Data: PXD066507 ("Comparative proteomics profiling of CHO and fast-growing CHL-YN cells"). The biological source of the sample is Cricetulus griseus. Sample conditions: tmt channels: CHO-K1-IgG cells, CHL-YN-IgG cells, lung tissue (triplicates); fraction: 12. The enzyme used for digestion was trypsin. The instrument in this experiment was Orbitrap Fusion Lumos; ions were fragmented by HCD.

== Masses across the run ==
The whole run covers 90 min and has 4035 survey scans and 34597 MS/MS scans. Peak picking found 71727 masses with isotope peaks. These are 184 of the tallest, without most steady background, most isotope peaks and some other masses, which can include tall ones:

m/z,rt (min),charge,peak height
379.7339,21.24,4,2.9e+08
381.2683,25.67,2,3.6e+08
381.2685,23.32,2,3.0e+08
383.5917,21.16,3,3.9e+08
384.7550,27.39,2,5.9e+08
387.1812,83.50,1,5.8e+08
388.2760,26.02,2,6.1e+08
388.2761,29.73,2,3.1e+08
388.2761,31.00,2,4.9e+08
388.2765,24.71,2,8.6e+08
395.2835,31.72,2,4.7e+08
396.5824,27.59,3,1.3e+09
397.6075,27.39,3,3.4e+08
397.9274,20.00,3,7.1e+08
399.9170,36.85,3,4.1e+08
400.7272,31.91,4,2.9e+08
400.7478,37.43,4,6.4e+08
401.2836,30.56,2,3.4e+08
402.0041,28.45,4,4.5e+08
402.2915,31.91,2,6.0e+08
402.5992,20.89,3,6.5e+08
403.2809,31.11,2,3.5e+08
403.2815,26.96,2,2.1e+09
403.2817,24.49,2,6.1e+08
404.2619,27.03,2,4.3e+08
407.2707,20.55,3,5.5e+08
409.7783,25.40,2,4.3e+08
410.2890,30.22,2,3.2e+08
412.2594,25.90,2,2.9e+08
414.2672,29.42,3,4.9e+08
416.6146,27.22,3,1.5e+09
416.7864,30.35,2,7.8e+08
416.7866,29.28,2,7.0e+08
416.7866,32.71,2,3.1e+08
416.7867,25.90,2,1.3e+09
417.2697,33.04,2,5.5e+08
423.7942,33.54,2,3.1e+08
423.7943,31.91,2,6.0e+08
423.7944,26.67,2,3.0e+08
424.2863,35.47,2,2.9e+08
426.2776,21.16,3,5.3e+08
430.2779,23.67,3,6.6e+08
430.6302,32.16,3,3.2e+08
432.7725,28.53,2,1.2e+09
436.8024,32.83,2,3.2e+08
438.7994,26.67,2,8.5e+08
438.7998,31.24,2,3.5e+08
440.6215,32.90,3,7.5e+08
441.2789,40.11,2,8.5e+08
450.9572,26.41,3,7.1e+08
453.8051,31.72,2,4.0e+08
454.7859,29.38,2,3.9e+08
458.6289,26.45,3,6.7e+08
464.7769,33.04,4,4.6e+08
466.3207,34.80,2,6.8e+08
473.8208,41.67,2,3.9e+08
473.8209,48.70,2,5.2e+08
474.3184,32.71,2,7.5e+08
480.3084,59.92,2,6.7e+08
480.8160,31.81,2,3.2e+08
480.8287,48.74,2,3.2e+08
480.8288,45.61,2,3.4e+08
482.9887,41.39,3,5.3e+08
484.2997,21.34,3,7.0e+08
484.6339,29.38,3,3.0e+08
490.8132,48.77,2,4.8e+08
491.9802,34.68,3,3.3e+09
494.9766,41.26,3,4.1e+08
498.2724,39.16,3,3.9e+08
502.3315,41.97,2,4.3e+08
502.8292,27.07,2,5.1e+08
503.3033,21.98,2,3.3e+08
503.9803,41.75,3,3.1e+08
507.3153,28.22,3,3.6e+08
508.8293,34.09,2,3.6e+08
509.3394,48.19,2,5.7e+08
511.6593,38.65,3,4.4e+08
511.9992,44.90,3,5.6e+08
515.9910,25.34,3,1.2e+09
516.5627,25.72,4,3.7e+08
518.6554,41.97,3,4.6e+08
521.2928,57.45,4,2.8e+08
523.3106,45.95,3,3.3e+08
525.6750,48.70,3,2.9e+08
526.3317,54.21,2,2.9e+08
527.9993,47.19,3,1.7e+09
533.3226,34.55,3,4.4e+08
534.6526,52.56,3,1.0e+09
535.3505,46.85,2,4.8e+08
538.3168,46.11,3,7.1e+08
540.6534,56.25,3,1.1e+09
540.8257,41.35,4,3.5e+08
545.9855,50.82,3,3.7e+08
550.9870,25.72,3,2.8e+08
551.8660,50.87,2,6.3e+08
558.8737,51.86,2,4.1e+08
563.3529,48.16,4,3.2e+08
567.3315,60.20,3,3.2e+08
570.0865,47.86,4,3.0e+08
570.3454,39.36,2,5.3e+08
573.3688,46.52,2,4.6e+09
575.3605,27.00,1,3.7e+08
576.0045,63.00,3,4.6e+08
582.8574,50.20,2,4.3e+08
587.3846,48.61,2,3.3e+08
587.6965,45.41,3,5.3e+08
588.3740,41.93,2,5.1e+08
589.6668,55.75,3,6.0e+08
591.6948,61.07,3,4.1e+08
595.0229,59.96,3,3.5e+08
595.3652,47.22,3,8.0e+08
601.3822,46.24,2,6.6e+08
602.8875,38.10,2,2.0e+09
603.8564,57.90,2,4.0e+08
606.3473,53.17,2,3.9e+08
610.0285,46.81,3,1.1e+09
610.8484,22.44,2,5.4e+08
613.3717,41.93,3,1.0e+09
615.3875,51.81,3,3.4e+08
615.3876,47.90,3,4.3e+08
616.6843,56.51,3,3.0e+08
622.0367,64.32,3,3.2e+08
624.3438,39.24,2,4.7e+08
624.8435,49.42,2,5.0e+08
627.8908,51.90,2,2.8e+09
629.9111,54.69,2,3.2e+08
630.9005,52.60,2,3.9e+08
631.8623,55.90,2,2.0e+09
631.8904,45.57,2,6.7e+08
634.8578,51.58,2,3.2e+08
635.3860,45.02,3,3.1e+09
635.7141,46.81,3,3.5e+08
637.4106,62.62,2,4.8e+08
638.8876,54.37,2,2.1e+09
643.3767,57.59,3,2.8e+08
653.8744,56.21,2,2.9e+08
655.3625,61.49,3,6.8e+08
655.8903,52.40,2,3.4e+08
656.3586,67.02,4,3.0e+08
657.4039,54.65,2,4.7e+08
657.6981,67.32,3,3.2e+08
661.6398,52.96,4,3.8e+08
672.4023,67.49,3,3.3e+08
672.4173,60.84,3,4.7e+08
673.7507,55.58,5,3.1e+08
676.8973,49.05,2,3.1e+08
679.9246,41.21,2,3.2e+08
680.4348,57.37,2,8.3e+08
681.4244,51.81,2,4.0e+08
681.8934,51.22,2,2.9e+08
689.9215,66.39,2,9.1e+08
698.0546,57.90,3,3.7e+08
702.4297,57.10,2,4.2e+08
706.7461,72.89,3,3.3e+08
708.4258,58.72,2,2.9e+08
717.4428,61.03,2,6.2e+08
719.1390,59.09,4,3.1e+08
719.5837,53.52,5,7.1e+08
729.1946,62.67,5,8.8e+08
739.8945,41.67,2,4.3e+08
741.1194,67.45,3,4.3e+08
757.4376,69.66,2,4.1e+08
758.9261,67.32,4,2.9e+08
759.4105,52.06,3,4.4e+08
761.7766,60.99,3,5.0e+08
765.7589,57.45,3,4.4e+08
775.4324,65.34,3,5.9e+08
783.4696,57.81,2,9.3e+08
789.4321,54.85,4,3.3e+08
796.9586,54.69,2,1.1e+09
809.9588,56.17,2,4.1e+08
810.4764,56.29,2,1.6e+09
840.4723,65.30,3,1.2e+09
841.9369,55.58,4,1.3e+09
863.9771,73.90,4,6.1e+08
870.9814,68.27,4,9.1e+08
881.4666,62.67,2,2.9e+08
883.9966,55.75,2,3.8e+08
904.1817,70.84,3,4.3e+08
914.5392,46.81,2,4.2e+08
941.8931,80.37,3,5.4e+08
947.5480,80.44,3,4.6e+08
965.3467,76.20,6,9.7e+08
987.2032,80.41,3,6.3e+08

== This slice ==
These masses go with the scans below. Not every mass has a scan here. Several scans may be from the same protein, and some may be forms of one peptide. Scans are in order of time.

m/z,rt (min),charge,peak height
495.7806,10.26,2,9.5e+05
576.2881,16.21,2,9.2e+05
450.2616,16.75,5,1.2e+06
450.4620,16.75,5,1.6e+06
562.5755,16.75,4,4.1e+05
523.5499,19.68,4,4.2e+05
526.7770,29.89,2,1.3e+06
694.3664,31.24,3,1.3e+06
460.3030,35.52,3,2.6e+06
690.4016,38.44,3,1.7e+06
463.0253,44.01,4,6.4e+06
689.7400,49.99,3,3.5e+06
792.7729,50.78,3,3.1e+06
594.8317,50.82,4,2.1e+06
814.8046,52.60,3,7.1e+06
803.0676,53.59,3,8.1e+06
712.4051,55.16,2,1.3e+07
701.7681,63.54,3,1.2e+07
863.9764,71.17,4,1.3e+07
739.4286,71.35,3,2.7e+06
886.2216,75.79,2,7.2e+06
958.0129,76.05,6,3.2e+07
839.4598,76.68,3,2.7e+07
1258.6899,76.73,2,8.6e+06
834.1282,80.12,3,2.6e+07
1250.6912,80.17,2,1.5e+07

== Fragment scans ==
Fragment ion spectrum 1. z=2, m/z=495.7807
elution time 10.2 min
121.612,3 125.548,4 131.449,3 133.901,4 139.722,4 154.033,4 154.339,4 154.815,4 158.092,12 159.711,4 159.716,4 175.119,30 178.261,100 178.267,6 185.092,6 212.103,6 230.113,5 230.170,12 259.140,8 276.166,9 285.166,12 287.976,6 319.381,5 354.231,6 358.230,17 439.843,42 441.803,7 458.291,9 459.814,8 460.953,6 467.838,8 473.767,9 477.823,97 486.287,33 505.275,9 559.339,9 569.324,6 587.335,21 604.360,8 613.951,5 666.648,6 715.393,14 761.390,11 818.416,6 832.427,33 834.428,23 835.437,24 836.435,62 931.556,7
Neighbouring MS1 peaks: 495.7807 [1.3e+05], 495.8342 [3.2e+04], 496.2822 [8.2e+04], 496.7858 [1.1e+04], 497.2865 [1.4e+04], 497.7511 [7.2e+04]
Best candidate: [+229.1629]-GAQTQTR
Probability: 98%
From: tRNA (adenine(58)-N(1))-methyltransferase catalytic subunit TRMT61A (Trmt61a, G3H378)
Peak labels: 158.092 [y1-NH3], 175.119 [y1], 230.170 [cleaved tag], 259.140 [y2-NH3], 276.166 [y2], 358.230 [b2], 458.291 [a3], 486.287 [b3], 505.275 [y4], 559.339 [a4], 569.324 [b4-H2O], 587.335 [b4], 715.393 [b5]

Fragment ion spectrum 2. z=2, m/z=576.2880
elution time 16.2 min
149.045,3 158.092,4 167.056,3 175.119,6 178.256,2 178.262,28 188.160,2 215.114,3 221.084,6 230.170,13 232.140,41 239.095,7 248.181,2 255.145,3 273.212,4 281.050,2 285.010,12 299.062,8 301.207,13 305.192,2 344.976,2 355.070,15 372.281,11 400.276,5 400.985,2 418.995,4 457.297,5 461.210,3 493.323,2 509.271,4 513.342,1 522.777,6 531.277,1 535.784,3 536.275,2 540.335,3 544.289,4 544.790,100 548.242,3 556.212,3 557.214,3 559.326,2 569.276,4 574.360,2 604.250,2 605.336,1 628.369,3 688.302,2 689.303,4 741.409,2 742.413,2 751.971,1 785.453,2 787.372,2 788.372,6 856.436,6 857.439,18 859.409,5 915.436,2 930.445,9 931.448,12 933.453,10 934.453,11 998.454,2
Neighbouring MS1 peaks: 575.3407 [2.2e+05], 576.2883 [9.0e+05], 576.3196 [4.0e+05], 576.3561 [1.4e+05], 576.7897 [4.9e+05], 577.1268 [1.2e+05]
Best candidate: [+229.1629]-AVGM[+15.9949]SNDGR
Probability: 99%
From: non-specific serine/threonine protein kinase (Wnk1, A0A9J7JQZ1)
Peak labels: 158.092 [y1-NH3], 175.119 [y1], 215.114 [y2-NH3], 230.170 [cleaved tag], 232.140 [y2], 273.212 [a1], 301.207 [b1], 372.281 [a2], 400.276 [b2], 457.297 [b3], 461.210 [y4], 540.335 [b4-CH4SO], 544.289 [p-CH4SO(2+)], 548.242 [y5], 688.302 [y7-CH4SO], 741.409 [b6-CH4SO], 787.372 [y8-CH4SO], 856.436 [b7-CH4SO]

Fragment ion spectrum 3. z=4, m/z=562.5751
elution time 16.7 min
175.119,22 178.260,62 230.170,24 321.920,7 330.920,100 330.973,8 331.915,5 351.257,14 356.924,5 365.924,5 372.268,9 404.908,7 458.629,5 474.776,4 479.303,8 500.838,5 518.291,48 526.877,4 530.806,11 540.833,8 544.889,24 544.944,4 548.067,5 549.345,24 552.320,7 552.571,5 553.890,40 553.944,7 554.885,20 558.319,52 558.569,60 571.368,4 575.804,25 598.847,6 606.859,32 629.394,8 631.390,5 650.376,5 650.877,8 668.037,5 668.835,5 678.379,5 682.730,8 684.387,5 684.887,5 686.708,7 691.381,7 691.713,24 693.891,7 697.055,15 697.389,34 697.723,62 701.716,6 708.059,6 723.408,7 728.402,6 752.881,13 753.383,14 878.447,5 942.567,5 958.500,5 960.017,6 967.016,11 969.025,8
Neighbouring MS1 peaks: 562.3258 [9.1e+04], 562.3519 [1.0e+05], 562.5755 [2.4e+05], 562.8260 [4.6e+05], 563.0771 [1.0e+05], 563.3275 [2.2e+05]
Best candidate: [+229.1629]-K[+229.1629]RPAADDSSSQNK[+229.1629]R
Probability: 99%
From: Cyclin-dependent kinase inhibitor 1B (CDKN1B, Q60439)
Peak labels: 175.119 [y1], 230.170 [cleaved tag], 372.268 [b2(2+)], 404.908 [b7(3+)], 474.776 [y6(2+)], 518.291 [y7(2+)], 540.833 [b6-NH3(2+)], 549.345 [b6(2+)], 558.319 [p-NH3(4+)], 558.569 [p-NH3(4+) isotope], 575.804 [y8(2+)], 606.859 [b7(2+)], 629.394 [y3-NH3], 650.376 [b8(2+)], 668.835 [y10(2+)], 684.887 [b9-H2O(2+)], 693.891 [b9(2+)], 728.402 [b10-H2O(2+)], 752.881 [y12(2+)], 753.383 [y12(2+) isotope]

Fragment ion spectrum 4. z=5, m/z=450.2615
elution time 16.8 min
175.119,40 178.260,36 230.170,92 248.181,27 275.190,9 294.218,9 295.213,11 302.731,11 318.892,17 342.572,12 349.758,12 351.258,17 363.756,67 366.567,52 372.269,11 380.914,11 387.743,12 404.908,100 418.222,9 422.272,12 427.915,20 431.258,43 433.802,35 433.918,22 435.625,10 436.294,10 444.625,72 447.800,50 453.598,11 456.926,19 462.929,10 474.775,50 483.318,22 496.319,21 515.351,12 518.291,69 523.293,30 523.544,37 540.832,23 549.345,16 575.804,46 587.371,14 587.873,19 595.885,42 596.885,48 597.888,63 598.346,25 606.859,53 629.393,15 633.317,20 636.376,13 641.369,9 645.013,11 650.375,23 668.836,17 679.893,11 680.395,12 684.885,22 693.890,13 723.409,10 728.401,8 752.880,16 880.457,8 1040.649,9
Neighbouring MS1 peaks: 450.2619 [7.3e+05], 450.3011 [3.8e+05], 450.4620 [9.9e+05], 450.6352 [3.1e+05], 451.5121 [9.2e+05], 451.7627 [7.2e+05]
Same neutral mass as scan 3, at another charge and at about the same time. The peaks in common include scan 3's b8(2+), b9(2+), y1, y6(2+), y7(2+), y8(2+), y10(2+) and y12(2+).
Best candidate: [+229.1629]-K[+229.1629]RPAADDSSSQNK[+229.1629]R
Probability: 99%
From: Cyclin-dependent kinase inhibitor 1B (CDKN1B, Q60439)
Peak labels: 175.119 [y1], 230.170 [cleaved tag], 294.218 [b1(2+)], 363.756 [b2-NH3(2+)], 366.567 [b6(3+)], 372.269 [b2(2+)], 387.743 [y4(2+)], 404.908 [b7(3+)], 431.258 [y5(2+)], 433.918 [b8(3+)], 447.800 [b4-NH3(2+)], 462.929 [b9(3+)], 474.775 [y6(2+)], 483.318 [b5-NH3(2+)], 515.351 [y2-NH3], 518.291 [y7(2+)], 540.832 [b6-NH3(2+)], 549.345 [b6(2+)], 575.804 [y8(2+)], 598.346 [b7-NH3(2+)], 606.859 [b7(2+)], 629.393 [y3-NH3], 633.317 [y9(2+)], 641.369 [b8-H2O(2+)], 650.375 [b8(2+)], 668.836 [y10(2+)], 684.885 [b9-H2O(2+)], 693.890 [b9(2+)], 728.401 [b10-H2O(2+)], 752.880 [y12(2+)]

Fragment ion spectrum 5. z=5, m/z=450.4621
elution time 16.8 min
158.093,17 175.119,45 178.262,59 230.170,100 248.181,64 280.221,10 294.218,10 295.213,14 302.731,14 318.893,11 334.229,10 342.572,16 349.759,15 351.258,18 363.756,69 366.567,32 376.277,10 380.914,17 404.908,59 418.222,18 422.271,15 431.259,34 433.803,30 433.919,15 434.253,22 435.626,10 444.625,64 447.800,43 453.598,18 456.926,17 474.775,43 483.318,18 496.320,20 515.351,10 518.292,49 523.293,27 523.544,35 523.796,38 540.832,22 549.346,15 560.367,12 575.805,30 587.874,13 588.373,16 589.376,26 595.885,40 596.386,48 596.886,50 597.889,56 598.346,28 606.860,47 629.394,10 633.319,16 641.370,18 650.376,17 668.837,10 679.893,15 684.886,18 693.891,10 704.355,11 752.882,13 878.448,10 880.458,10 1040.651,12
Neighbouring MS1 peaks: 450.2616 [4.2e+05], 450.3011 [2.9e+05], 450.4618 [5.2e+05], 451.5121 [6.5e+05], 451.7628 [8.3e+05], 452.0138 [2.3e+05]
Best candidate: [+229.1629]-K[+229.1629]RPAADDSSSQNK[+229.1629]R via the M+1 peak
Probability: 99%
From: Cyclin-dependent kinase inhibitor 1B (CDKN1B, Q60439)
Peak labels: 158.093 [y1-NH3], 175.119 [y1], 230.170 [cleaved tag], 294.218 [b1(2+)], 363.756 [b2-NH3(2+)], 366.567 [b6(3+)], 404.908 [b7(3+)], 431.259 [y5(2+)], 433.919 [b8(3+)], 434.253 [b8(3+) isotope], 447.800 [b4-NH3(2+)], 474.775 [y6(2+)], 483.318 [b5-NH3(2+)], 515.351 [y2-NH3], 518.292 [y7(2+)], 540.832 [b6-NH3(2+)], 549.346 [b6(2+)], 575.805 [y8(2+)], 598.346 [b7-NH3(2+)], 606.860 [b7(2+)], 629.394 [y3-NH3], 633.319 [y9(2+)], 641.370 [b8-H2O(2+)], 650.376 [b8(2+)], 668.837 [y10(2+)], 684.886 [b9-H2O(2+)], 693.891 [b9(2+)], 704.355 [y11(2+)], 752.882 [y12(2+)]

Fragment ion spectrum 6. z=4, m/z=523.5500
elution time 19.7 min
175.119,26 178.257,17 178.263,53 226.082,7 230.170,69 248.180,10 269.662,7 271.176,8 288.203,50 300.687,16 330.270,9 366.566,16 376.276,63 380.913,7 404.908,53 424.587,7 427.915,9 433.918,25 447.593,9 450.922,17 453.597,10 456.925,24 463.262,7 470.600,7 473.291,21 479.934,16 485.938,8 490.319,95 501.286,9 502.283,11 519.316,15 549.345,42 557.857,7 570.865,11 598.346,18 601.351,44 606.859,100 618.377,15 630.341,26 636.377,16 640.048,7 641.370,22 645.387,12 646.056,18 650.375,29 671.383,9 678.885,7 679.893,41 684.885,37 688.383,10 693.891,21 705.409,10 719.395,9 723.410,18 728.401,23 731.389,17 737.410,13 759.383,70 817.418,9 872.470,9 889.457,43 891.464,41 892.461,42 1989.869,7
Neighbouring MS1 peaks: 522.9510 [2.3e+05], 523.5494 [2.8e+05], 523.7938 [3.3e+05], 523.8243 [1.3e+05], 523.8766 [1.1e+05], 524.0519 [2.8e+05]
Compared with scan 4, this peptide measures about 156.10 Da lighter. Recurring here: scan 4's b6(2+), b6(3+), b7(2+), b7(3+), b8(2+), b8(3+) and b9(2+).
Best candidate: [+229.1629]-K[+229.1629]RPAADDSSSQNK[+229.1629]
Probability: 98%
From: Cyclin-dependent kinase inhibitor 1B (CDKN1B, Q60439)
Peak labels: 230.170 [cleaved tag], 366.566 [b6(3+)], 376.276 [y1], 404.908 [b7(3+)], 433.918 [b8(3+)], 473.291 [y2-NH3], 490.319 [y2], 549.345 [b6(2+)], 598.346 [b7-NH3(2+)], 601.351 [y3-NH3], 606.859 [b7(2+)], 618.377 [y3], 641.370 [b8-H2O(2+)], 650.375 [b8(2+)], 684.885 [b9-H2O(2+)], 688.383 [y4-NH3], 693.891 [b9(2+)], 705.409 [y4], 728.401 [b10-H2O(2+)], 737.410 [b10(2+)]

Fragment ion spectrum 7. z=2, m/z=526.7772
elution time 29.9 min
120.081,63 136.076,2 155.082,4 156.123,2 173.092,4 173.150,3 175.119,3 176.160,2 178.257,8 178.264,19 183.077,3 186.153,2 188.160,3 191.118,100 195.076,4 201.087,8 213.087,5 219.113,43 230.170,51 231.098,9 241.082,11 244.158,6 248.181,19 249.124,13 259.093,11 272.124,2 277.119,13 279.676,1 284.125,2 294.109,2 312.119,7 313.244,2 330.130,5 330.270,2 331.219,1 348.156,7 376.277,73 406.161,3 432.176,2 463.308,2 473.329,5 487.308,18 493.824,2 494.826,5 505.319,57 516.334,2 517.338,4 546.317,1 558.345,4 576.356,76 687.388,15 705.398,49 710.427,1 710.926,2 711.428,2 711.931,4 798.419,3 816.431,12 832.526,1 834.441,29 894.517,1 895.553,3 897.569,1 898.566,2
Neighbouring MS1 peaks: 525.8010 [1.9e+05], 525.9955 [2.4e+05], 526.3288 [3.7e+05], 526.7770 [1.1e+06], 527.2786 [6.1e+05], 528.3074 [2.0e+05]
Best candidate: AFEEAEK[+229.1629]
Probability: 98%
From: Transitional endoplasmic reticulum ATPase (Vcp, A0A8C2N386)
Peak labels: 120.081 [imm. F], 173.092 [int EA-CO], 183.077 [int EA-H2O], 191.118 [a2], 201.087 [int EA], 219.113 [b2], 230.170 [cleaved tag], 231.098 [int EE-CO], 241.082 [int EE-H2O], 249.124 [int FE-CO], 259.093 [int EE], 277.119 [int FE], 312.119 [int EEA-H2O], 330.130 [int EEA], 348.156 [b3], 376.277 [y1], 406.161 [int FEE], 487.308 [y2-H2O], 505.319 [y2], 558.345 [y3-H2O], 576.356 [y3], 687.388 [y4-H2O], 705.398 [y4], 816.431 [y5-H2O], 834.441 [y5]

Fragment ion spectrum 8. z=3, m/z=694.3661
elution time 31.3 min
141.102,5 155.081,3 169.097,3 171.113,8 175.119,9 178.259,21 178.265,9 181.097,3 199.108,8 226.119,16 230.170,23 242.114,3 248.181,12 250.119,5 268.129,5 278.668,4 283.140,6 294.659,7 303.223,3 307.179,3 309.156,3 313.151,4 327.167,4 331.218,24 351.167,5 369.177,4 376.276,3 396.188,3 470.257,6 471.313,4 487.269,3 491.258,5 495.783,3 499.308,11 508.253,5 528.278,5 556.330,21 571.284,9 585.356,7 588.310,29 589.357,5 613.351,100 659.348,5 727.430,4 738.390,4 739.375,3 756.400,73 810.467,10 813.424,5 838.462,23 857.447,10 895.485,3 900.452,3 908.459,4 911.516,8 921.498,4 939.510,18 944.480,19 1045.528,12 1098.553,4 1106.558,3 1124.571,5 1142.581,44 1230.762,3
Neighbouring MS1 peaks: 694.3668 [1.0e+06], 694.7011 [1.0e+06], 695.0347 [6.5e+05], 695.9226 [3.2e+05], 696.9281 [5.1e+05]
Best candidate: [+229.1629]-TPAGGPQTPTSTPAPGSATR
Probability: 99%
From: Ess-2 splicing factor (Ess2, G3HER2)
Peak labels: 141.102 [int PA-CO], 155.081 [int GP], 169.097 [int PA], 171.113 [int TP-CO], 175.119 [y1], 181.097 [int TP-H2O], 199.108 [int TP], 226.119 [int PQ], 230.170 [cleaved tag], 242.114 [int PGS], 283.140 [int GPQ], 294.659 [y6(2+)], 303.223 [a1], 309.156 [int PQT-H2O], 313.151 [int APGS], 327.167 [int PQT], 331.218 [b1], 471.313 [a3], 491.258 [y5], 499.308 [b3], 508.253 [int PAGGPQ], 556.330 [b4], 571.284 [y6-NH3], 585.356 [a5], 588.310 [y6], 613.351 [b5], 659.348 [y7], 738.390 [y8-H2O], 739.375 [y8-NH3], 756.400 [y8], 810.467 [a7], 838.462 [b7], 857.447 [y9], 911.516 [a8], 921.498 [b8-H2O], 939.510 [b8], 944.480 [y10], 1045.528 [y11], 1124.571 [y12-H2O], 1142.581 [y12]

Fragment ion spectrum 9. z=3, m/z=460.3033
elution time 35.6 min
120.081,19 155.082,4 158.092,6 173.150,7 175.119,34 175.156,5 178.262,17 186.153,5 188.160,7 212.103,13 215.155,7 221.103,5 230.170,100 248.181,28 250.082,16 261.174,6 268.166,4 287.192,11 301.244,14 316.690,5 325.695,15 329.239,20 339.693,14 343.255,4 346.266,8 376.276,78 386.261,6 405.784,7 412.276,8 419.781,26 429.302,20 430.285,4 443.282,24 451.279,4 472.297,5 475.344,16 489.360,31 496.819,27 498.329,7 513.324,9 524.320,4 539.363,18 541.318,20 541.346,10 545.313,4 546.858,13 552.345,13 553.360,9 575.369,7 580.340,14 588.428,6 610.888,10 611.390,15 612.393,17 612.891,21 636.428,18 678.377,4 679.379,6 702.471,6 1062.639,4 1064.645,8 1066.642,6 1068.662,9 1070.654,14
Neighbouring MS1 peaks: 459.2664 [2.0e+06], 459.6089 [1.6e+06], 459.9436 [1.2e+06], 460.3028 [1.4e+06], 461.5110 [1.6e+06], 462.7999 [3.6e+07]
Best candidate: [+229.1629]-GPPK[+229.1629]PGIVR
Probability: 99%
From: Transcriptional repressor beta isoform 1 (H671_1g1482, A0A061ILZ3)
Peak labels: 158.092 [y1-NH3], 175.119 [y1], 230.170 [cleaved tag], 287.192 [b1], 419.781 [b4(2+)], 496.819 [b6(2+)], 498.329 [y7(2+)], 524.320 [y5-NH3], 541.346 [y5], 546.858 [y8(2+)], 553.360 [b7(2+)]

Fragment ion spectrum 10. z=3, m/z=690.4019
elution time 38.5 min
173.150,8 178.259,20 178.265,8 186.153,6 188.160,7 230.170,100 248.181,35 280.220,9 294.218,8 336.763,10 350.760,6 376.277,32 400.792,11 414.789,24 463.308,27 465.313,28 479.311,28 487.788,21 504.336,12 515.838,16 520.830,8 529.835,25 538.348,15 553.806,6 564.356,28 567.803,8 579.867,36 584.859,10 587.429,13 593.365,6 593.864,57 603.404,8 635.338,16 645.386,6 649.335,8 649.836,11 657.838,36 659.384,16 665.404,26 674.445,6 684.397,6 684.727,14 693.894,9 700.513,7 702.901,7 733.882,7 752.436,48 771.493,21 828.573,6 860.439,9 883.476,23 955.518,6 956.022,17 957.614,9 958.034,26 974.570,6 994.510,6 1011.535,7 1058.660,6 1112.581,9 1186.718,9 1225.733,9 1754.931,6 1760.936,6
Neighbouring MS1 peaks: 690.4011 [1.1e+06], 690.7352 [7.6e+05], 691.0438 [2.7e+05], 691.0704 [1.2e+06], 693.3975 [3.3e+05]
Best candidate: [+229.1629]-K[+229.1629]LQETQMSTTSK[+229.1629]
Probability: 99%
From: Homeobox protein cut-like (Cux1, A0A9J7JNA6)
Peak labels: 230.170 [cleaved tag], 294.218 [b1(2+)], 350.760 [b2(2+)], 376.277 [y1], 414.789 [b3(2+)], 463.308 [y2], 479.311 [b4(2+)], 520.830 [b5-H2O(2+)], 529.835 [b5(2+)], 564.356 [y3], 584.859 [b6-H2O(2+)], 587.429 [b1], 593.864 [b6(2+)], 659.384 [b7(2+)], 665.404 [y4], 684.397 [p-H2O(3+)], 684.727 [p-NH3(3+)], 693.894 [b8-H2O(2+)], 700.513 [b2], 702.901 [b8(2+)], 752.436 [y5], 828.573 [b3], 883.476 [y6], 957.614 [b4], 994.510 [y7-NH3], 1011.535 [y7], 1058.660 [b5], 1112.581 [y8], 1186.718 [b6]

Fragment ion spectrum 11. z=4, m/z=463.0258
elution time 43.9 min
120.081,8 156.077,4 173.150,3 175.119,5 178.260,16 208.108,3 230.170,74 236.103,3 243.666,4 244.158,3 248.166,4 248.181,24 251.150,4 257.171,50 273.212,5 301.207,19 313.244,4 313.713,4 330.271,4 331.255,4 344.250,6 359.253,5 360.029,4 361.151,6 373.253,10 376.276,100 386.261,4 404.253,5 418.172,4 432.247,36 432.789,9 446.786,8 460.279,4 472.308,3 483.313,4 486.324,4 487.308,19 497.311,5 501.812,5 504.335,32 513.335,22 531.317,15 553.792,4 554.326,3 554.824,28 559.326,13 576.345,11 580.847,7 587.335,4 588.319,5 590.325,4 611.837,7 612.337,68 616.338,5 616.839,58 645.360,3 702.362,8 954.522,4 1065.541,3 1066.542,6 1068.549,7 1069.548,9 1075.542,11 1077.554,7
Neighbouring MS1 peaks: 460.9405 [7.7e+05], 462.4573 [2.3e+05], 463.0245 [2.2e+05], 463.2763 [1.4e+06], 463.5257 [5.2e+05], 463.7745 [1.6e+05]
Best candidate: [+229.1629]-K[+229.1629]GTFTDDLHK[+229.1629]
Probability: 95%
From: non-specific serine/threonine protein kinase (Wnk1, A0A9J7JQZ1)
Peak labels: 120.081 [imm. F], 230.170 [cleaved tag], 257.171 [y2(2+)], 313.713 [y3(2+)], 359.253 [y1-NH3], 373.253 [b3(2+)], 376.276 [y1], 446.786 [b4(2+)], 497.311 [b5(2+)], 513.335 [y2], 554.824 [b6(2+)], 612.337 [b7(2+)]

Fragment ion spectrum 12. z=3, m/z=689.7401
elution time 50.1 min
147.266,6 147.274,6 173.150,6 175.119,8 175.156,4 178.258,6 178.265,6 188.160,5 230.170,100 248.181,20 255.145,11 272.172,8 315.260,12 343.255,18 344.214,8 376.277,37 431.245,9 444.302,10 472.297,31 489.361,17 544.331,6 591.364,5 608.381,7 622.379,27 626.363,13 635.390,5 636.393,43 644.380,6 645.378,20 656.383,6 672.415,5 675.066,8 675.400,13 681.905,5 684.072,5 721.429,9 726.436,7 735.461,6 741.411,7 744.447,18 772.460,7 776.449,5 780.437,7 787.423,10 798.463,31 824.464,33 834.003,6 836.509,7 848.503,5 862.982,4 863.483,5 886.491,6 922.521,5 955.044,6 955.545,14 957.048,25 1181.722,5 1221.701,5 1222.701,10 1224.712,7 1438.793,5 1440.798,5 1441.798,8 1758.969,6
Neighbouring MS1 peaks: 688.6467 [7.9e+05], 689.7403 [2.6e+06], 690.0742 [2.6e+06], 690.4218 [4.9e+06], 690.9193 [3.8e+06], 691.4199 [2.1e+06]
Best candidate: [+229.1629]-LEPSMVK[+229.1629]PTPGVTPR
Probability: 99%
From: Borealin (Cdca8, A0A8C2LQF1)
Peak labels: 175.119 [y1], 230.170 [cleaved tag], 255.145 [y2-NH3], 272.172 [y2], 315.260 [a1], 343.255 [b1], 444.302 [a2], 472.297 [b2], 591.364 [y9(2+)], 622.379 [b7(2+)], 626.363 [y6], 656.383 [b4], 721.429 [b9(2+)], 772.460 [int PSMVK[+229.1629]], 787.423 [b5], 798.463 [b11(2+)], 824.464 [y8], 862.982 [y14(2+)], 863.483 [y14(2+) isotope], 886.491 [b6], 1181.722 [y9]
Further peaks fit a co-eluting peptide: [+229.1629]-NSITVPYK[+229.1629] [z=2] - 376.277 [y1], 431.245 [b2], 544.331 [b3], 636.393 [y3], 645.378 [b4], 735.461 [y4], 744.447 [b5], 836.509 [y5]

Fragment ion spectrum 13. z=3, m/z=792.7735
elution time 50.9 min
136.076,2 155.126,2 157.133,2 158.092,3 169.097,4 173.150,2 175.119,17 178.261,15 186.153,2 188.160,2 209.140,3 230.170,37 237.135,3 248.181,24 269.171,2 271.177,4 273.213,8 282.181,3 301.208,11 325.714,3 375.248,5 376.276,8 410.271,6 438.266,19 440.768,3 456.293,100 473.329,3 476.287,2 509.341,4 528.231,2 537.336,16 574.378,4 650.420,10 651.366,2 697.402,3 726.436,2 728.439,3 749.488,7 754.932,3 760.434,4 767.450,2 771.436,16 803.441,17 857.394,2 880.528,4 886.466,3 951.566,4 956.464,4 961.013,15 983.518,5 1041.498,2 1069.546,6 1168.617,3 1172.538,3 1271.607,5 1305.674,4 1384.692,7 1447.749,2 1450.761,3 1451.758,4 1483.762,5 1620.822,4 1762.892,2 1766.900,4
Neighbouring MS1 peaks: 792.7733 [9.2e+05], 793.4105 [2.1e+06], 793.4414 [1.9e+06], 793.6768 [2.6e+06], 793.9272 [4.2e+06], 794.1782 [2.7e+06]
Best candidate: [+229.1629]-AHVIVMAATNRPN[+0.9840]SIDPALR
Probability: 99%
From: Transitional endoplasmic reticulum ATPase (Vcp, A0A8C2N386)
Peak labels: 158.092 [y1-NH3], 169.097 [int PA], 175.119 [y1], 209.140 [int HV-CO], 230.170 [cleaved tag], 237.135 [int HV], 269.171 [b3(2+)], 271.177 [y2-NH3], 273.213 [a1], 282.181 [int PAL], 301.208 [b1], 325.714 [b4(2+)], 375.248 [b5(2+)], 410.271 [a2], 438.266 [b2], 440.768 [b6(2+)], 456.293 [y4], 476.287 [b7(2+)], 509.341 [a3], 528.231 [int PN[+0.9840]SID], 537.336 [b3], 650.420 [b4], 697.402 [b11(2+)], 749.488 [b5], 771.436 [y7], 803.441 [b13(2+)], 880.528 [b6], 886.466 [y8], 951.566 [b7], 961.013 [b16(2+)], 983.518 [y9]

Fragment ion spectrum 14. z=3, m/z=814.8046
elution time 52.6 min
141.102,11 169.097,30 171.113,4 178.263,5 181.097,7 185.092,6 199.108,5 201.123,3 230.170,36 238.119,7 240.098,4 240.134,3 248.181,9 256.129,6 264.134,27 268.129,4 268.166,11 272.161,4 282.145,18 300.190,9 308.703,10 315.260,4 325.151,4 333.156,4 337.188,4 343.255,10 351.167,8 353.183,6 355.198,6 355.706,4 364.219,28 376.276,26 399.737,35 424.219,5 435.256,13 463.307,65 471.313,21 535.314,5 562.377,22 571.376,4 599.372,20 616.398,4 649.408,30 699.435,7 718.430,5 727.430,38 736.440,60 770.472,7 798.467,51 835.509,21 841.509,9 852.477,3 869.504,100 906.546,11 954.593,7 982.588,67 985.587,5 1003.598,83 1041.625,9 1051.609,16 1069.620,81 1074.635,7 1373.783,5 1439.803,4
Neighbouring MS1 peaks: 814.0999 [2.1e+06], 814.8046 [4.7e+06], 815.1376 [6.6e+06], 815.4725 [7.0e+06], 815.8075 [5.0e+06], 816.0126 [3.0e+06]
Best candidate: [+229.1629]-LQQQAALSPTTAPAVSSVSK[+229.1629]
Probability: 99%
From: Transcriptional repressor beta isoform 1 (H671_1g1482, A0A061ILZ3)
Peak labels: 141.102 [int AP-CO], 169.097 [int AP], 171.113 [int AV], 181.097 [int PT-H2O], 185.092 [int SP], 199.108 [int PT], 201.123 [int LS], 230.170 [cleaved tag], 240.134 [int APA], 268.166 [int PAV], 272.161 [int ALS], 315.260 [a1], 343.255 [b1], 355.198 [int PAVS], 376.276 [y1], 463.307 [y2], 471.313 [b2], 562.377 [y3], 571.376 [a3], 599.372 [b3], 649.408 [y4], 699.435 [a4], 718.430 [y5-H2O], 727.430 [b4], 736.440 [y5], 770.472 [a5], 798.467 [b5], 835.509 [y6], 841.509 [a6], 852.477 [b6-NH3], 869.504 [b6], 906.546 [y7], 954.593 [a7], 982.588 [b7], 985.587 [y8-H2O], 1003.598 [y8], 1041.625 [a8], 1051.609 [b8-H2O], 1069.620 [b8], 1074.635 [y9], 1373.783 [y12], 1439.803 [b12]

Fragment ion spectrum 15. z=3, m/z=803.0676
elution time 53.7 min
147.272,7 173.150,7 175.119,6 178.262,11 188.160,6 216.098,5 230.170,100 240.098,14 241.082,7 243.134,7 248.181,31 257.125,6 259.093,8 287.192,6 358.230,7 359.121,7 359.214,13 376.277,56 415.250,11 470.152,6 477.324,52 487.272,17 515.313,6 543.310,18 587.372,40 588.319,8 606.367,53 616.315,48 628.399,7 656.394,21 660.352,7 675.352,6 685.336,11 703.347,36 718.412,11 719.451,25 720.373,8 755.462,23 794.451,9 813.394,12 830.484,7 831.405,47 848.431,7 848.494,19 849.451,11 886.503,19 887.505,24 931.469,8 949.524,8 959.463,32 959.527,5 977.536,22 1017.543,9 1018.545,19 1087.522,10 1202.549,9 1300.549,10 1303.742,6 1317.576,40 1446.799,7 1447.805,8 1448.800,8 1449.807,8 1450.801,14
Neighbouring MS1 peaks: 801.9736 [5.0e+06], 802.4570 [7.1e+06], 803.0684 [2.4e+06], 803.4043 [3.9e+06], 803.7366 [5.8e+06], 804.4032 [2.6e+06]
Best candidate: [+229.1629]-EQESQQQDDIEELETK[+229.1629]
Probability: 99%
From: non-specific serine/threonine protein kinase (Wnk1, A0A9J7JQZ1)
Peak labels: 216.098 [int SQ], 230.170 [cleaved tag], 241.082 [int EE-H2O], 243.134 [int IE], 257.125 [int QQ], 259.093 [int EE], 359.121 [int QDD], 359.214 [b1], 376.277 [y1], 477.324 [y2], 487.272 [b2], 588.319 [a3], 606.367 [y3], 616.315 [b3], 675.352 [a4], 685.336 [b4-H2O], 703.347 [b4], 719.451 [y4], 813.394 [b5-H2O], 830.484 [y5-H2O], 831.405 [b5], 848.494 [y5], 931.469 [a6], 959.463 [b6], 959.527 [y6-H2O], 977.536 [y6], 1087.522 [b7], 1202.549 [b8], 1300.549 [b9-NH3], 1317.576 [b9]
Further peaks fit a co-eluting peptide: [+229.1629]-GQQLVMMPNK[+229.1629] [z=2] - 415.250 [b2], 543.310 [b3], 587.372 [y3], 656.394 [b4], 718.412 [y4], 755.462 [b5], 849.451 [y5], 886.503 [b6], 1017.543 [b7]

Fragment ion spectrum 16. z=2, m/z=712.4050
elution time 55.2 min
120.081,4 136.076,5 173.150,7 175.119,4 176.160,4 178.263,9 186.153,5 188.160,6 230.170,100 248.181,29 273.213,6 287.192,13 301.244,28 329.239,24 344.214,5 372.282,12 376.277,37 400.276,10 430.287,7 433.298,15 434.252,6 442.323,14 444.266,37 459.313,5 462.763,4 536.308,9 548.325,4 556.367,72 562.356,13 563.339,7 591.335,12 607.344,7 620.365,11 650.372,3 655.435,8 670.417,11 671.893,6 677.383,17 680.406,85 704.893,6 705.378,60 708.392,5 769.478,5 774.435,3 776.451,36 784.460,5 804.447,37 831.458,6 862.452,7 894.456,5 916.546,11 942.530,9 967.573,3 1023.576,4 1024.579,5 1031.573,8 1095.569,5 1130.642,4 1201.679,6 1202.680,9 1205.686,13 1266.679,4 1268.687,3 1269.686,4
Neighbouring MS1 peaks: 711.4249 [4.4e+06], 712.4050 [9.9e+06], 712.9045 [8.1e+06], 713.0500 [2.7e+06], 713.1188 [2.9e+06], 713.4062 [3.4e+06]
Best candidate: [+229.1629]-VTYGPDWK[+229.1629]
Probability: 98%
From: Beta-hexosaminidase (H671_4g11851, A0A061I8U9)
Peak labels: 136.076 [imm. Y], 230.170 [cleaved tag], 301.244 [a1], 329.239 [b1], 376.277 [y1], 430.287 [b2], 562.356 [y2], 650.372 [b4], 677.383 [y3], 774.435 [y4], 831.458 [y5], 862.452 [b6], 1095.569 [y7]

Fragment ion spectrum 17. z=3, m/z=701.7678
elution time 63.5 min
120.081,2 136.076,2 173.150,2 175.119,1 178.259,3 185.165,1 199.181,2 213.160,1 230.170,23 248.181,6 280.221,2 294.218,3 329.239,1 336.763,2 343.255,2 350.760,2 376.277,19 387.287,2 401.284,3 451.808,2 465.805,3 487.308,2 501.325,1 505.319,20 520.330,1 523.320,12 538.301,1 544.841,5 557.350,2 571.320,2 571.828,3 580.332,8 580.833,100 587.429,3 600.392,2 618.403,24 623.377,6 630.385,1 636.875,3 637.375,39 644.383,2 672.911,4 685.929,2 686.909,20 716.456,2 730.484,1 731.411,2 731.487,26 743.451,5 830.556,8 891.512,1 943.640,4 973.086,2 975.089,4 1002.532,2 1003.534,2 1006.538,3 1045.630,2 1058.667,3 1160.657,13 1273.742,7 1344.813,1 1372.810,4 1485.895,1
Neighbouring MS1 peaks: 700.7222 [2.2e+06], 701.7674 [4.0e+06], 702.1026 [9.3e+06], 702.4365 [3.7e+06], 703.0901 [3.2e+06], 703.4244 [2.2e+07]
Best candidate: [+229.1629]-K[+229.1629]LTEDDLVLLEK[+229.1629]
Probability: 99%
From: Phospholipase A-2-activating protein (Plaa, G3HH63)
Peak labels: 185.165 [int LV-CO], 213.160 [int LV], 230.170 [cleaved tag], 294.218 [b1(2+)], 350.760 [b2(2+)], 376.277 [y1], 401.284 [b3(2+)], 465.805 [b4(2+)], 487.308 [y2-H2O], 505.319 [y2], 523.320 [b5(2+)], 571.828 [b6-H2O(2+)], 580.833 [b6(2+)], 587.429 [b1], 600.392 [y3-H2O], 618.403 [y3], 637.375 [b7(2+)], 686.909 [b8(2+)], 731.487 [y4], 743.451 [b9(2+)], 830.556 [y5], 943.640 [y6], 1045.630 [b5], 1058.667 [y7], 1160.657 [b6], 1273.742 [b7], 1344.813 [a8], 1372.810 [b8], 1485.895 [b9]

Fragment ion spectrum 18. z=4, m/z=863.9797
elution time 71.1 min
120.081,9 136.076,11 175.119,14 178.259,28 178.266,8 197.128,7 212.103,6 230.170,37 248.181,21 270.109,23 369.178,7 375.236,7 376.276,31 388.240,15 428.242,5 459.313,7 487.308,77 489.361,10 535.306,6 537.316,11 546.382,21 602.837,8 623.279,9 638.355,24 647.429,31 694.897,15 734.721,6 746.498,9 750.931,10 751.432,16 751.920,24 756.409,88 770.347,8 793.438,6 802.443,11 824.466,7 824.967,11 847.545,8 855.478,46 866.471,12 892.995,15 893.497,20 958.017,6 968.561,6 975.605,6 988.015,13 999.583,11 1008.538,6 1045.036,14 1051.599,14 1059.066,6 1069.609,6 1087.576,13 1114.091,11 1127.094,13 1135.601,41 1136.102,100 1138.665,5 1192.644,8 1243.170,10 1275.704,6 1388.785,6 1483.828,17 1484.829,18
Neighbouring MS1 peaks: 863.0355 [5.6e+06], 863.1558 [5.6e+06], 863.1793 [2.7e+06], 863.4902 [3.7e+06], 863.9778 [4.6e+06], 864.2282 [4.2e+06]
Best candidate: [+229.1629]-LK[+229.1629]EEDMALNTQQDNILYQTVTGLK[+229.1629]
Probability: 99%
From: Serine/threonine-protein kinase RIO1 (I79_008473, G3HD94)
Peak labels: 136.076 [imm. Y], 230.170 [cleaved tag], 376.276 [y1], 489.361 [y2], 537.316 [b5(2+)], 546.382 [y3], 602.837 [b6(2+)], 638.355 [b7(2+)], 647.429 [y4], 694.897 [b8(2+)], 746.498 [y5], 751.920 [b9(2+)], 793.438 [b10-H2O(2+)], 802.443 [b10(2+)], 847.545 [y6], 866.471 [b11(2+)], 975.605 [y7], 988.015 [b13(2+)], 1045.036 [b14(2+)], 1138.665 [y8], 1275.704 [b7], 1388.785 [b8], 1484.829 [b9-H2O]
Further peaks fit a co-eluting peptide: [+229.1629]-SAVPGDVLTLPGTTEHFPFTRPLTLAELSR [z=4] - 175.119 [y1], 375.236 [y3], 388.240 [b2], 487.308 [b3], 756.409 [b6], 855.478 [b7], 968.561 [b8], 999.583 [y9], 1069.609 [b9]

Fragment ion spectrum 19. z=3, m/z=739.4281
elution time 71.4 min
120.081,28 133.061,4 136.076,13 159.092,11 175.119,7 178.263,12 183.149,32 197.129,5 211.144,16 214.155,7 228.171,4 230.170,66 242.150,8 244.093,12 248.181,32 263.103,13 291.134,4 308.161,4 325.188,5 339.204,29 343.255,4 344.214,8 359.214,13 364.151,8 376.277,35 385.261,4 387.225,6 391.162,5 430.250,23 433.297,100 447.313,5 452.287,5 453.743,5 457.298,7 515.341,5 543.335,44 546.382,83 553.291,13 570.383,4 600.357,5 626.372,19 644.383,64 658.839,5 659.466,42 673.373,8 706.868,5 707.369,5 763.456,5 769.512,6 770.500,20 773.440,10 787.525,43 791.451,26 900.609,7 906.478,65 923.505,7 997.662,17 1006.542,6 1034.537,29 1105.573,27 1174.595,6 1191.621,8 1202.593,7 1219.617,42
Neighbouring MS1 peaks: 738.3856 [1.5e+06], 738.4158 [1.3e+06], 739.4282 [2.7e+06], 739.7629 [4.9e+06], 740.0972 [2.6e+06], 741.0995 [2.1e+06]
Best candidate: [+229.1629]-EALTFDQANPIQILGK[+229.1629]
Probability: 99%
From: Phospholipase A-2-activating protein (Plaa, G3HH63)
Peak labels: 120.081 [imm. F], 183.149 [int PI-CO], 211.144 [int PI], 214.155 [int IQ-CO], 230.170 [cleaved tag], 242.150 [int IQ], 244.093 [int DQ], 263.103 [int FD], 325.188 [int NPI], 339.204 [int PIQ], 359.214 [b1], 364.151 [int TFD], 376.277 [y1], 391.162 [int FDQ], 430.250 [b2], 433.297 [y2], 452.287 [int PIQI], 515.341 [a3], 543.335 [b3], 546.382 [y3], 626.372 [b4-H2O], 644.383 [b4], 659.466 [y4], 763.456 [a5], 770.500 [y5-NH3], 773.440 [b5-H2O], 787.525 [y5], 791.451 [b5], 900.609 [y6], 906.478 [b6], 997.662 [y7], 1006.542 [a7], 1034.537 [b7], 1105.573 [b8], 1191.621 [a9], 1202.593 [b9-NH3], 1219.617 [b9]

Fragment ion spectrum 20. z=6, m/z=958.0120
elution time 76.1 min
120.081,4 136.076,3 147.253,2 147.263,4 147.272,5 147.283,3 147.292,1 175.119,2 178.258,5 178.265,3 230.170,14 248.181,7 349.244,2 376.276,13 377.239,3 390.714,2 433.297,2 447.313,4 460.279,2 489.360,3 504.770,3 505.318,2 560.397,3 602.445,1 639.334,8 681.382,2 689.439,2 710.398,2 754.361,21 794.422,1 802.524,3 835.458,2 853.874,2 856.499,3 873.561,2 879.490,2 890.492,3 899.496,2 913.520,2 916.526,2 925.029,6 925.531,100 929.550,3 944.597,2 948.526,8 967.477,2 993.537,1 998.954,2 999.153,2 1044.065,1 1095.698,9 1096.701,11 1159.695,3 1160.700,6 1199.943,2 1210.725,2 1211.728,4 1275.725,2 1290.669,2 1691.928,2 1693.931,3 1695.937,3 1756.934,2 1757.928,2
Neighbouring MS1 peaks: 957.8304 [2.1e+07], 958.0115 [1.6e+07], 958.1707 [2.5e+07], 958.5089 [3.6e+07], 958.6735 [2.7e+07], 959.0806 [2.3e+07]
Best candidate: not identified

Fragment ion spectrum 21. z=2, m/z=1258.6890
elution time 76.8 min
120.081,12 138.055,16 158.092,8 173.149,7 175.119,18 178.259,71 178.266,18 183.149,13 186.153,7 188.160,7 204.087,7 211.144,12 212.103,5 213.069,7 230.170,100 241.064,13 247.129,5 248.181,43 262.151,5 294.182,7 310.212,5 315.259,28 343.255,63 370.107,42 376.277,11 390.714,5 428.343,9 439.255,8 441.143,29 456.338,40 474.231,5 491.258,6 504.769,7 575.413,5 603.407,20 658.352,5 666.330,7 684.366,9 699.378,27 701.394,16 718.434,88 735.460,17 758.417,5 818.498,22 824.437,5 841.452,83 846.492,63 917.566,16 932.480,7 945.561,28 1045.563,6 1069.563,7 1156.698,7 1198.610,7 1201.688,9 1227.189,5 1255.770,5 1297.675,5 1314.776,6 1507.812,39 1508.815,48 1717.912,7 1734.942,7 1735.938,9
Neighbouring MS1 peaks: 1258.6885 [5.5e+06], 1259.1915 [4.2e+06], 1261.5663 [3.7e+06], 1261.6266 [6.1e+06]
Best candidate: [+229.1629]-LLFDQVPLVEIDGM[+15.9949]PLTQSR
Probability: 99%
From: Glutathione S-transferase (LOC100753254, G3I5H1)
Peak labels: 120.081 [imm. F], 158.092 [y1-NH3], 175.119 [y1], 230.170 [cleaved tag], 262.151 [y2], 310.212 [int VPL], 315.259 [a1], 343.255 [b1], 428.343 [a2], 439.255 [int PLVE], 456.338 [b2], 474.231 [y4-NH3], 491.258 [y4], 575.413 [a3], 603.407 [b3], 684.366 [y6-NH3], 701.394 [y6], 718.434 [b4], 818.498 [a5], 841.452 [y8-CH4SO], 846.492 [b5], 917.566 [a6], 945.561 [b6], 1069.563 [y10-CH4SO], 1198.610 [y11-CH4SO], 1297.675 [y12-CH4SO], 1507.812 [y14-CH4SO], 1508.815 [y14-CH4SO isotope], 1734.942 [y16-CH4SO], 1735.938 [y16-CH4SO isotope]

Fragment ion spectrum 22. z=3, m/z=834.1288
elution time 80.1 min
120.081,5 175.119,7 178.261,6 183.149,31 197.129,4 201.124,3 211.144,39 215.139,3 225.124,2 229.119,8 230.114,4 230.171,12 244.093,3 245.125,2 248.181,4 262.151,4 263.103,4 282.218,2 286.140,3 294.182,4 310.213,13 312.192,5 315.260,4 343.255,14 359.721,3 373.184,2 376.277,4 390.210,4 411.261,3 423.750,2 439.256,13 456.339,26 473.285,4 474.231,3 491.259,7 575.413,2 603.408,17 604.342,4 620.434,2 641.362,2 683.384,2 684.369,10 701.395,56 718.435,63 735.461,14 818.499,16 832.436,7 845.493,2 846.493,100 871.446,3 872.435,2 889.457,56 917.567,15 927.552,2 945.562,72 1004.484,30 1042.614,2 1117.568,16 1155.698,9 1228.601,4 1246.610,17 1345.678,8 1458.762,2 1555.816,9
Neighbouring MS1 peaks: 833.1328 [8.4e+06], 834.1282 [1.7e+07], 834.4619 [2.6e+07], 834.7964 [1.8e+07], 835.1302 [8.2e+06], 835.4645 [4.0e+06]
Relative to scan 21, this peptide measures about 16.00 Da lighter. The peaks in common include that scan's b3, b4, b5, b6, y1, y2, y4 and y6.
Best candidate: [+229.1629]-LLFDQVPLVEIDGMPLTQSR
Probability: 99%
From: Glutathione S-transferase (LOC100753254, G3I5H1)
Peak labels: 120.081 [imm. F], 175.119 [y1], 183.149 [int PL-CO], 197.129 [int VP], 201.124 [int VE-CO], 211.144 [int PL], 215.139 [int LT], 229.119 [int VE], 230.114 [int TQ], 230.171 [cleaved tag], 244.093 [int DQ], 245.125 [y2-NH3], 262.151 [y2], 263.103 [int FD], 286.140 [int IDG], 294.182 [int PLT-H2O], 310.213 [int VPL], 312.192 [int PLT], 315.260 [a1], 343.255 [b1], 373.184 [y3-NH3], 390.210 [y3], 439.256 [int PLVE], 456.339 [b2], 474.231 [y4-NH3], 491.259 [y4], 575.413 [a3], 603.408 [b3], 604.342 [y5], 683.384 [y6-H2O], 684.369 [y6-NH3], 701.395 [y6], 718.435 [b4], 818.499 [a5], 832.436 [y7], 846.493 [b5], 871.446 [y8-H2O], 872.435 [y8-NH3], 889.457 [y8], 917.567 [a6], 927.552 [b6-H2O], 945.562 [b6], 1004.484 [y9], 1042.614 [b7], 1117.568 [y10], 1155.698 [b8], 1228.601 [y11-H2O], 1246.610 [y11], 1345.678 [y12], 1458.762 [y13], 1555.816 [y14]

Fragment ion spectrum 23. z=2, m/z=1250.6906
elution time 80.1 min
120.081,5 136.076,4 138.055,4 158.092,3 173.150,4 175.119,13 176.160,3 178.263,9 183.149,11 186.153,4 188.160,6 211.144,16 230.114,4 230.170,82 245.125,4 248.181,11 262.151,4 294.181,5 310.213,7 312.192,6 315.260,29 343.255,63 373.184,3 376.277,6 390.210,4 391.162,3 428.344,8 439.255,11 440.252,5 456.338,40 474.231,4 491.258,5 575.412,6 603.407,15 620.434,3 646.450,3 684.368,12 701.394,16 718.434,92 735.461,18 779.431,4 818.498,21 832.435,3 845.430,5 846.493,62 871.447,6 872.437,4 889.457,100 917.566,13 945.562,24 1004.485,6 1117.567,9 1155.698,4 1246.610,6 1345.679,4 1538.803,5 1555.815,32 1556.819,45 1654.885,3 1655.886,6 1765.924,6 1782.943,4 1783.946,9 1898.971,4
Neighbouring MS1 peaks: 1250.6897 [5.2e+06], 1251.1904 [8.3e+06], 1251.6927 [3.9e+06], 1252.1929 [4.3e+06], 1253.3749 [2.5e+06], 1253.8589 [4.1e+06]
The same neutral mass as scan 22, in a different charge state and at about the same time. Shared peaks include that scan's y6, y7, y8, y9, y10, y11, y12 and y14.
Best candidate: [+229.1629]-LLFDQVPLVEIDGMPLTQSR
Probability: 99%
From: Glutathione S-transferase (LOC100753254, G3I5H1)
Peak labels: 120.081 [imm. F], 158.092 [y1-NH3], 175.119 [y1], 183.149 [int PL-CO], 211.144 [int PL], 230.114 [int TQ], 230.170 [cleaved tag], 245.125 [y2-NH3], 262.151 [y2], 294.181 [int PLT-H2O], 310.213 [int VPL], 312.192 [int PLT], 315.260 [a1], 343.255 [b1], 373.184 [y3-NH3], 390.210 [y3], 391.162 [int FDQ], 428.344 [a2], 439.255 [int PLVE], 440.252 [int PLTQ], 456.338 [b2], 474.231 [y4-NH3], 491.258 [y4], 575.412 [a3], 603.407 [b3], 684.368 [y6-NH3], 701.394 [y6], 718.434 [b4], 818.498 [a5], 832.435 [y7], 846.493 [b5], 871.447 [y8-H2O], 872.437 [y8-NH3], 889.457 [y8], 917.566 [a6], 945.562 [b6], 1004.485 [y9], 1117.567 [y10], 1155.698 [b8], 1246.610 [y11], 1345.679 [y12], 1538.803 [y14-NH3], 1555.815 [y14], 1556.819 [y14 isotope], 1654.885 [y15], 1655.886 [y15 isotope], 1765.924 [y16-NH3], 1782.943 [y16]

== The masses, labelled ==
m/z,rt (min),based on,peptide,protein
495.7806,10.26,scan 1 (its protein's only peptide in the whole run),[+229.1629]-GAQTQTR,Trmt61a (rests on one peptide)
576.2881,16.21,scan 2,[+229.1629]-AVGM[+15.9949]SNDGR,Wnk1
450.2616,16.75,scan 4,[+229.1629]-K[+229.1629]RPAADDSSSQNK[+229.1629]R,CDKN1B
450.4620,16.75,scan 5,[+229.1629]-K[+229.1629]RPAADDSSSQNK[+229.1629]R via the M+1 peak,CDKN1B
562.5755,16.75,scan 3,[+229.1629]-K[+229.1629]RPAADDSSSQNK[+229.1629]R,CDKN1B
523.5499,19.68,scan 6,[+229.1629]-K[+229.1629]RPAADDSSSQNK[+229.1629],CDKN1B
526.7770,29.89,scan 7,AFEEAEK[+229.1629],Vcp
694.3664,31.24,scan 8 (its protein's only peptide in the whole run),[+229.1629]-TPAGGPQTPTSTPAPGSATR,Ess2 (rests on one peptide)
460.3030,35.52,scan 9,[+229.1629]-GPPK[+229.1629]PGIVR,Transcriptional repressor beta isoform 1 (A0A061ILZ3)
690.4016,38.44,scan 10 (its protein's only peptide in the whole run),[+229.1629]-K[+229.1629]LQETQMSTTSK[+229.1629],Cux1 (rests on one peptide)
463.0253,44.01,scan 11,[+229.1629]-K[+229.1629]GTFTDDLHK[+229.1629],Wnk1
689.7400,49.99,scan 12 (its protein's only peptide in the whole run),[+229.1629]-LEPSMVK[+229.1629]PTPGVTPR,Cdca8 (rests on one peptide)
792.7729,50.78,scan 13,[+229.1629]-AHVIVMAATNRPN[+0.9840]SIDPALR,Vcp
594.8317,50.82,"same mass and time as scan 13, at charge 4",[+229.1629]-AHVIVMAATNRPN[+0.9840]SIDPALR,Vcp
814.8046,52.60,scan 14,[+229.1629]-LQQQAALSPTTAPAVSSVSK[+229.1629],Transcriptional repressor beta isoform 1 (A0A061ILZ3)
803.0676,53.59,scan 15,[+229.1629]-EQESQQQDDIEELETK[+229.1629],Wnk1
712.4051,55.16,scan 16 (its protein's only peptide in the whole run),[+229.1629]-VTYGPDWK[+229.1629],Beta-hexosaminidase (A0A061I8U9) (rests on one peptide)
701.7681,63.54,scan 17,[+229.1629]-K[+229.1629]LTEDDLVLLEK[+229.1629],Plaa
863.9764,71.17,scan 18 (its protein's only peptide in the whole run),[+229.1629]-LK[+229.1629]EEDMALNTQQDNILYQTVTGLK[+229.1629],Serine/threonine-protein kinase RIO1 (G3HD94) (rests on one peptide)
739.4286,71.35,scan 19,[+229.1629]-EALTFDQANPIQILGK[+229.1629],Plaa
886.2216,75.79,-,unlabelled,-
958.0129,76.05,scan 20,unlabelled,-
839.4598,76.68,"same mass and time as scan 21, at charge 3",[+229.1629]-LLFDQVPLVEIDGM[+15.9949]PLTQSR,Glutathione S-transferase (G3I5H1)
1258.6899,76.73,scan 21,[+229.1629]-LLFDQVPLVEIDGM[+15.9949]PLTQSR,Glutathione S-transferase (G3I5H1)
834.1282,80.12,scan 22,[+229.1629]-LLFDQVPLVEIDGMPLTQSR,Glutathione S-transferase (G3I5H1)
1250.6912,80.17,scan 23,[+229.1629]-LLFDQVPLVEIDGMPLTQSR,Glutathione S-transferase (G3I5H1)

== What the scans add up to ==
- Scans 2, 11 and 15: 3 peptides of non-specific serine/threonine protein kinase (Wnk1, A0A9J7JQZ1). These scans cover residues 192-216 and 2645-2654 of its 2784 residues.
- Scans 3, 4, 5 and 6: 2 peptides of Cyclin-dependent kinase inhibitor 1B (CDKN1B, Q60439). These scans cover residues 153-166 of its 198 residues.
- Scans 7 and 13: 2 peptides of Transitional endoplasmic reticulum ATPase (Vcp, A0A8C2N386). These scans cover residues 289-295 and 339-358 of its 806 residues.
- Scans 9 and 14: 2 peptides of Transcriptional repressor beta isoform 1 (H671_1g1482, A0A061ILZ3). These scans cover residues 295-303 and 496-515 of its 610 residues.
- Scans 17 and 19: 2 peptides of Phospholipase A-2-activating protein (Plaa, G3HH63). These scans cover residues 539-554 and 567-578 of its 795 residues.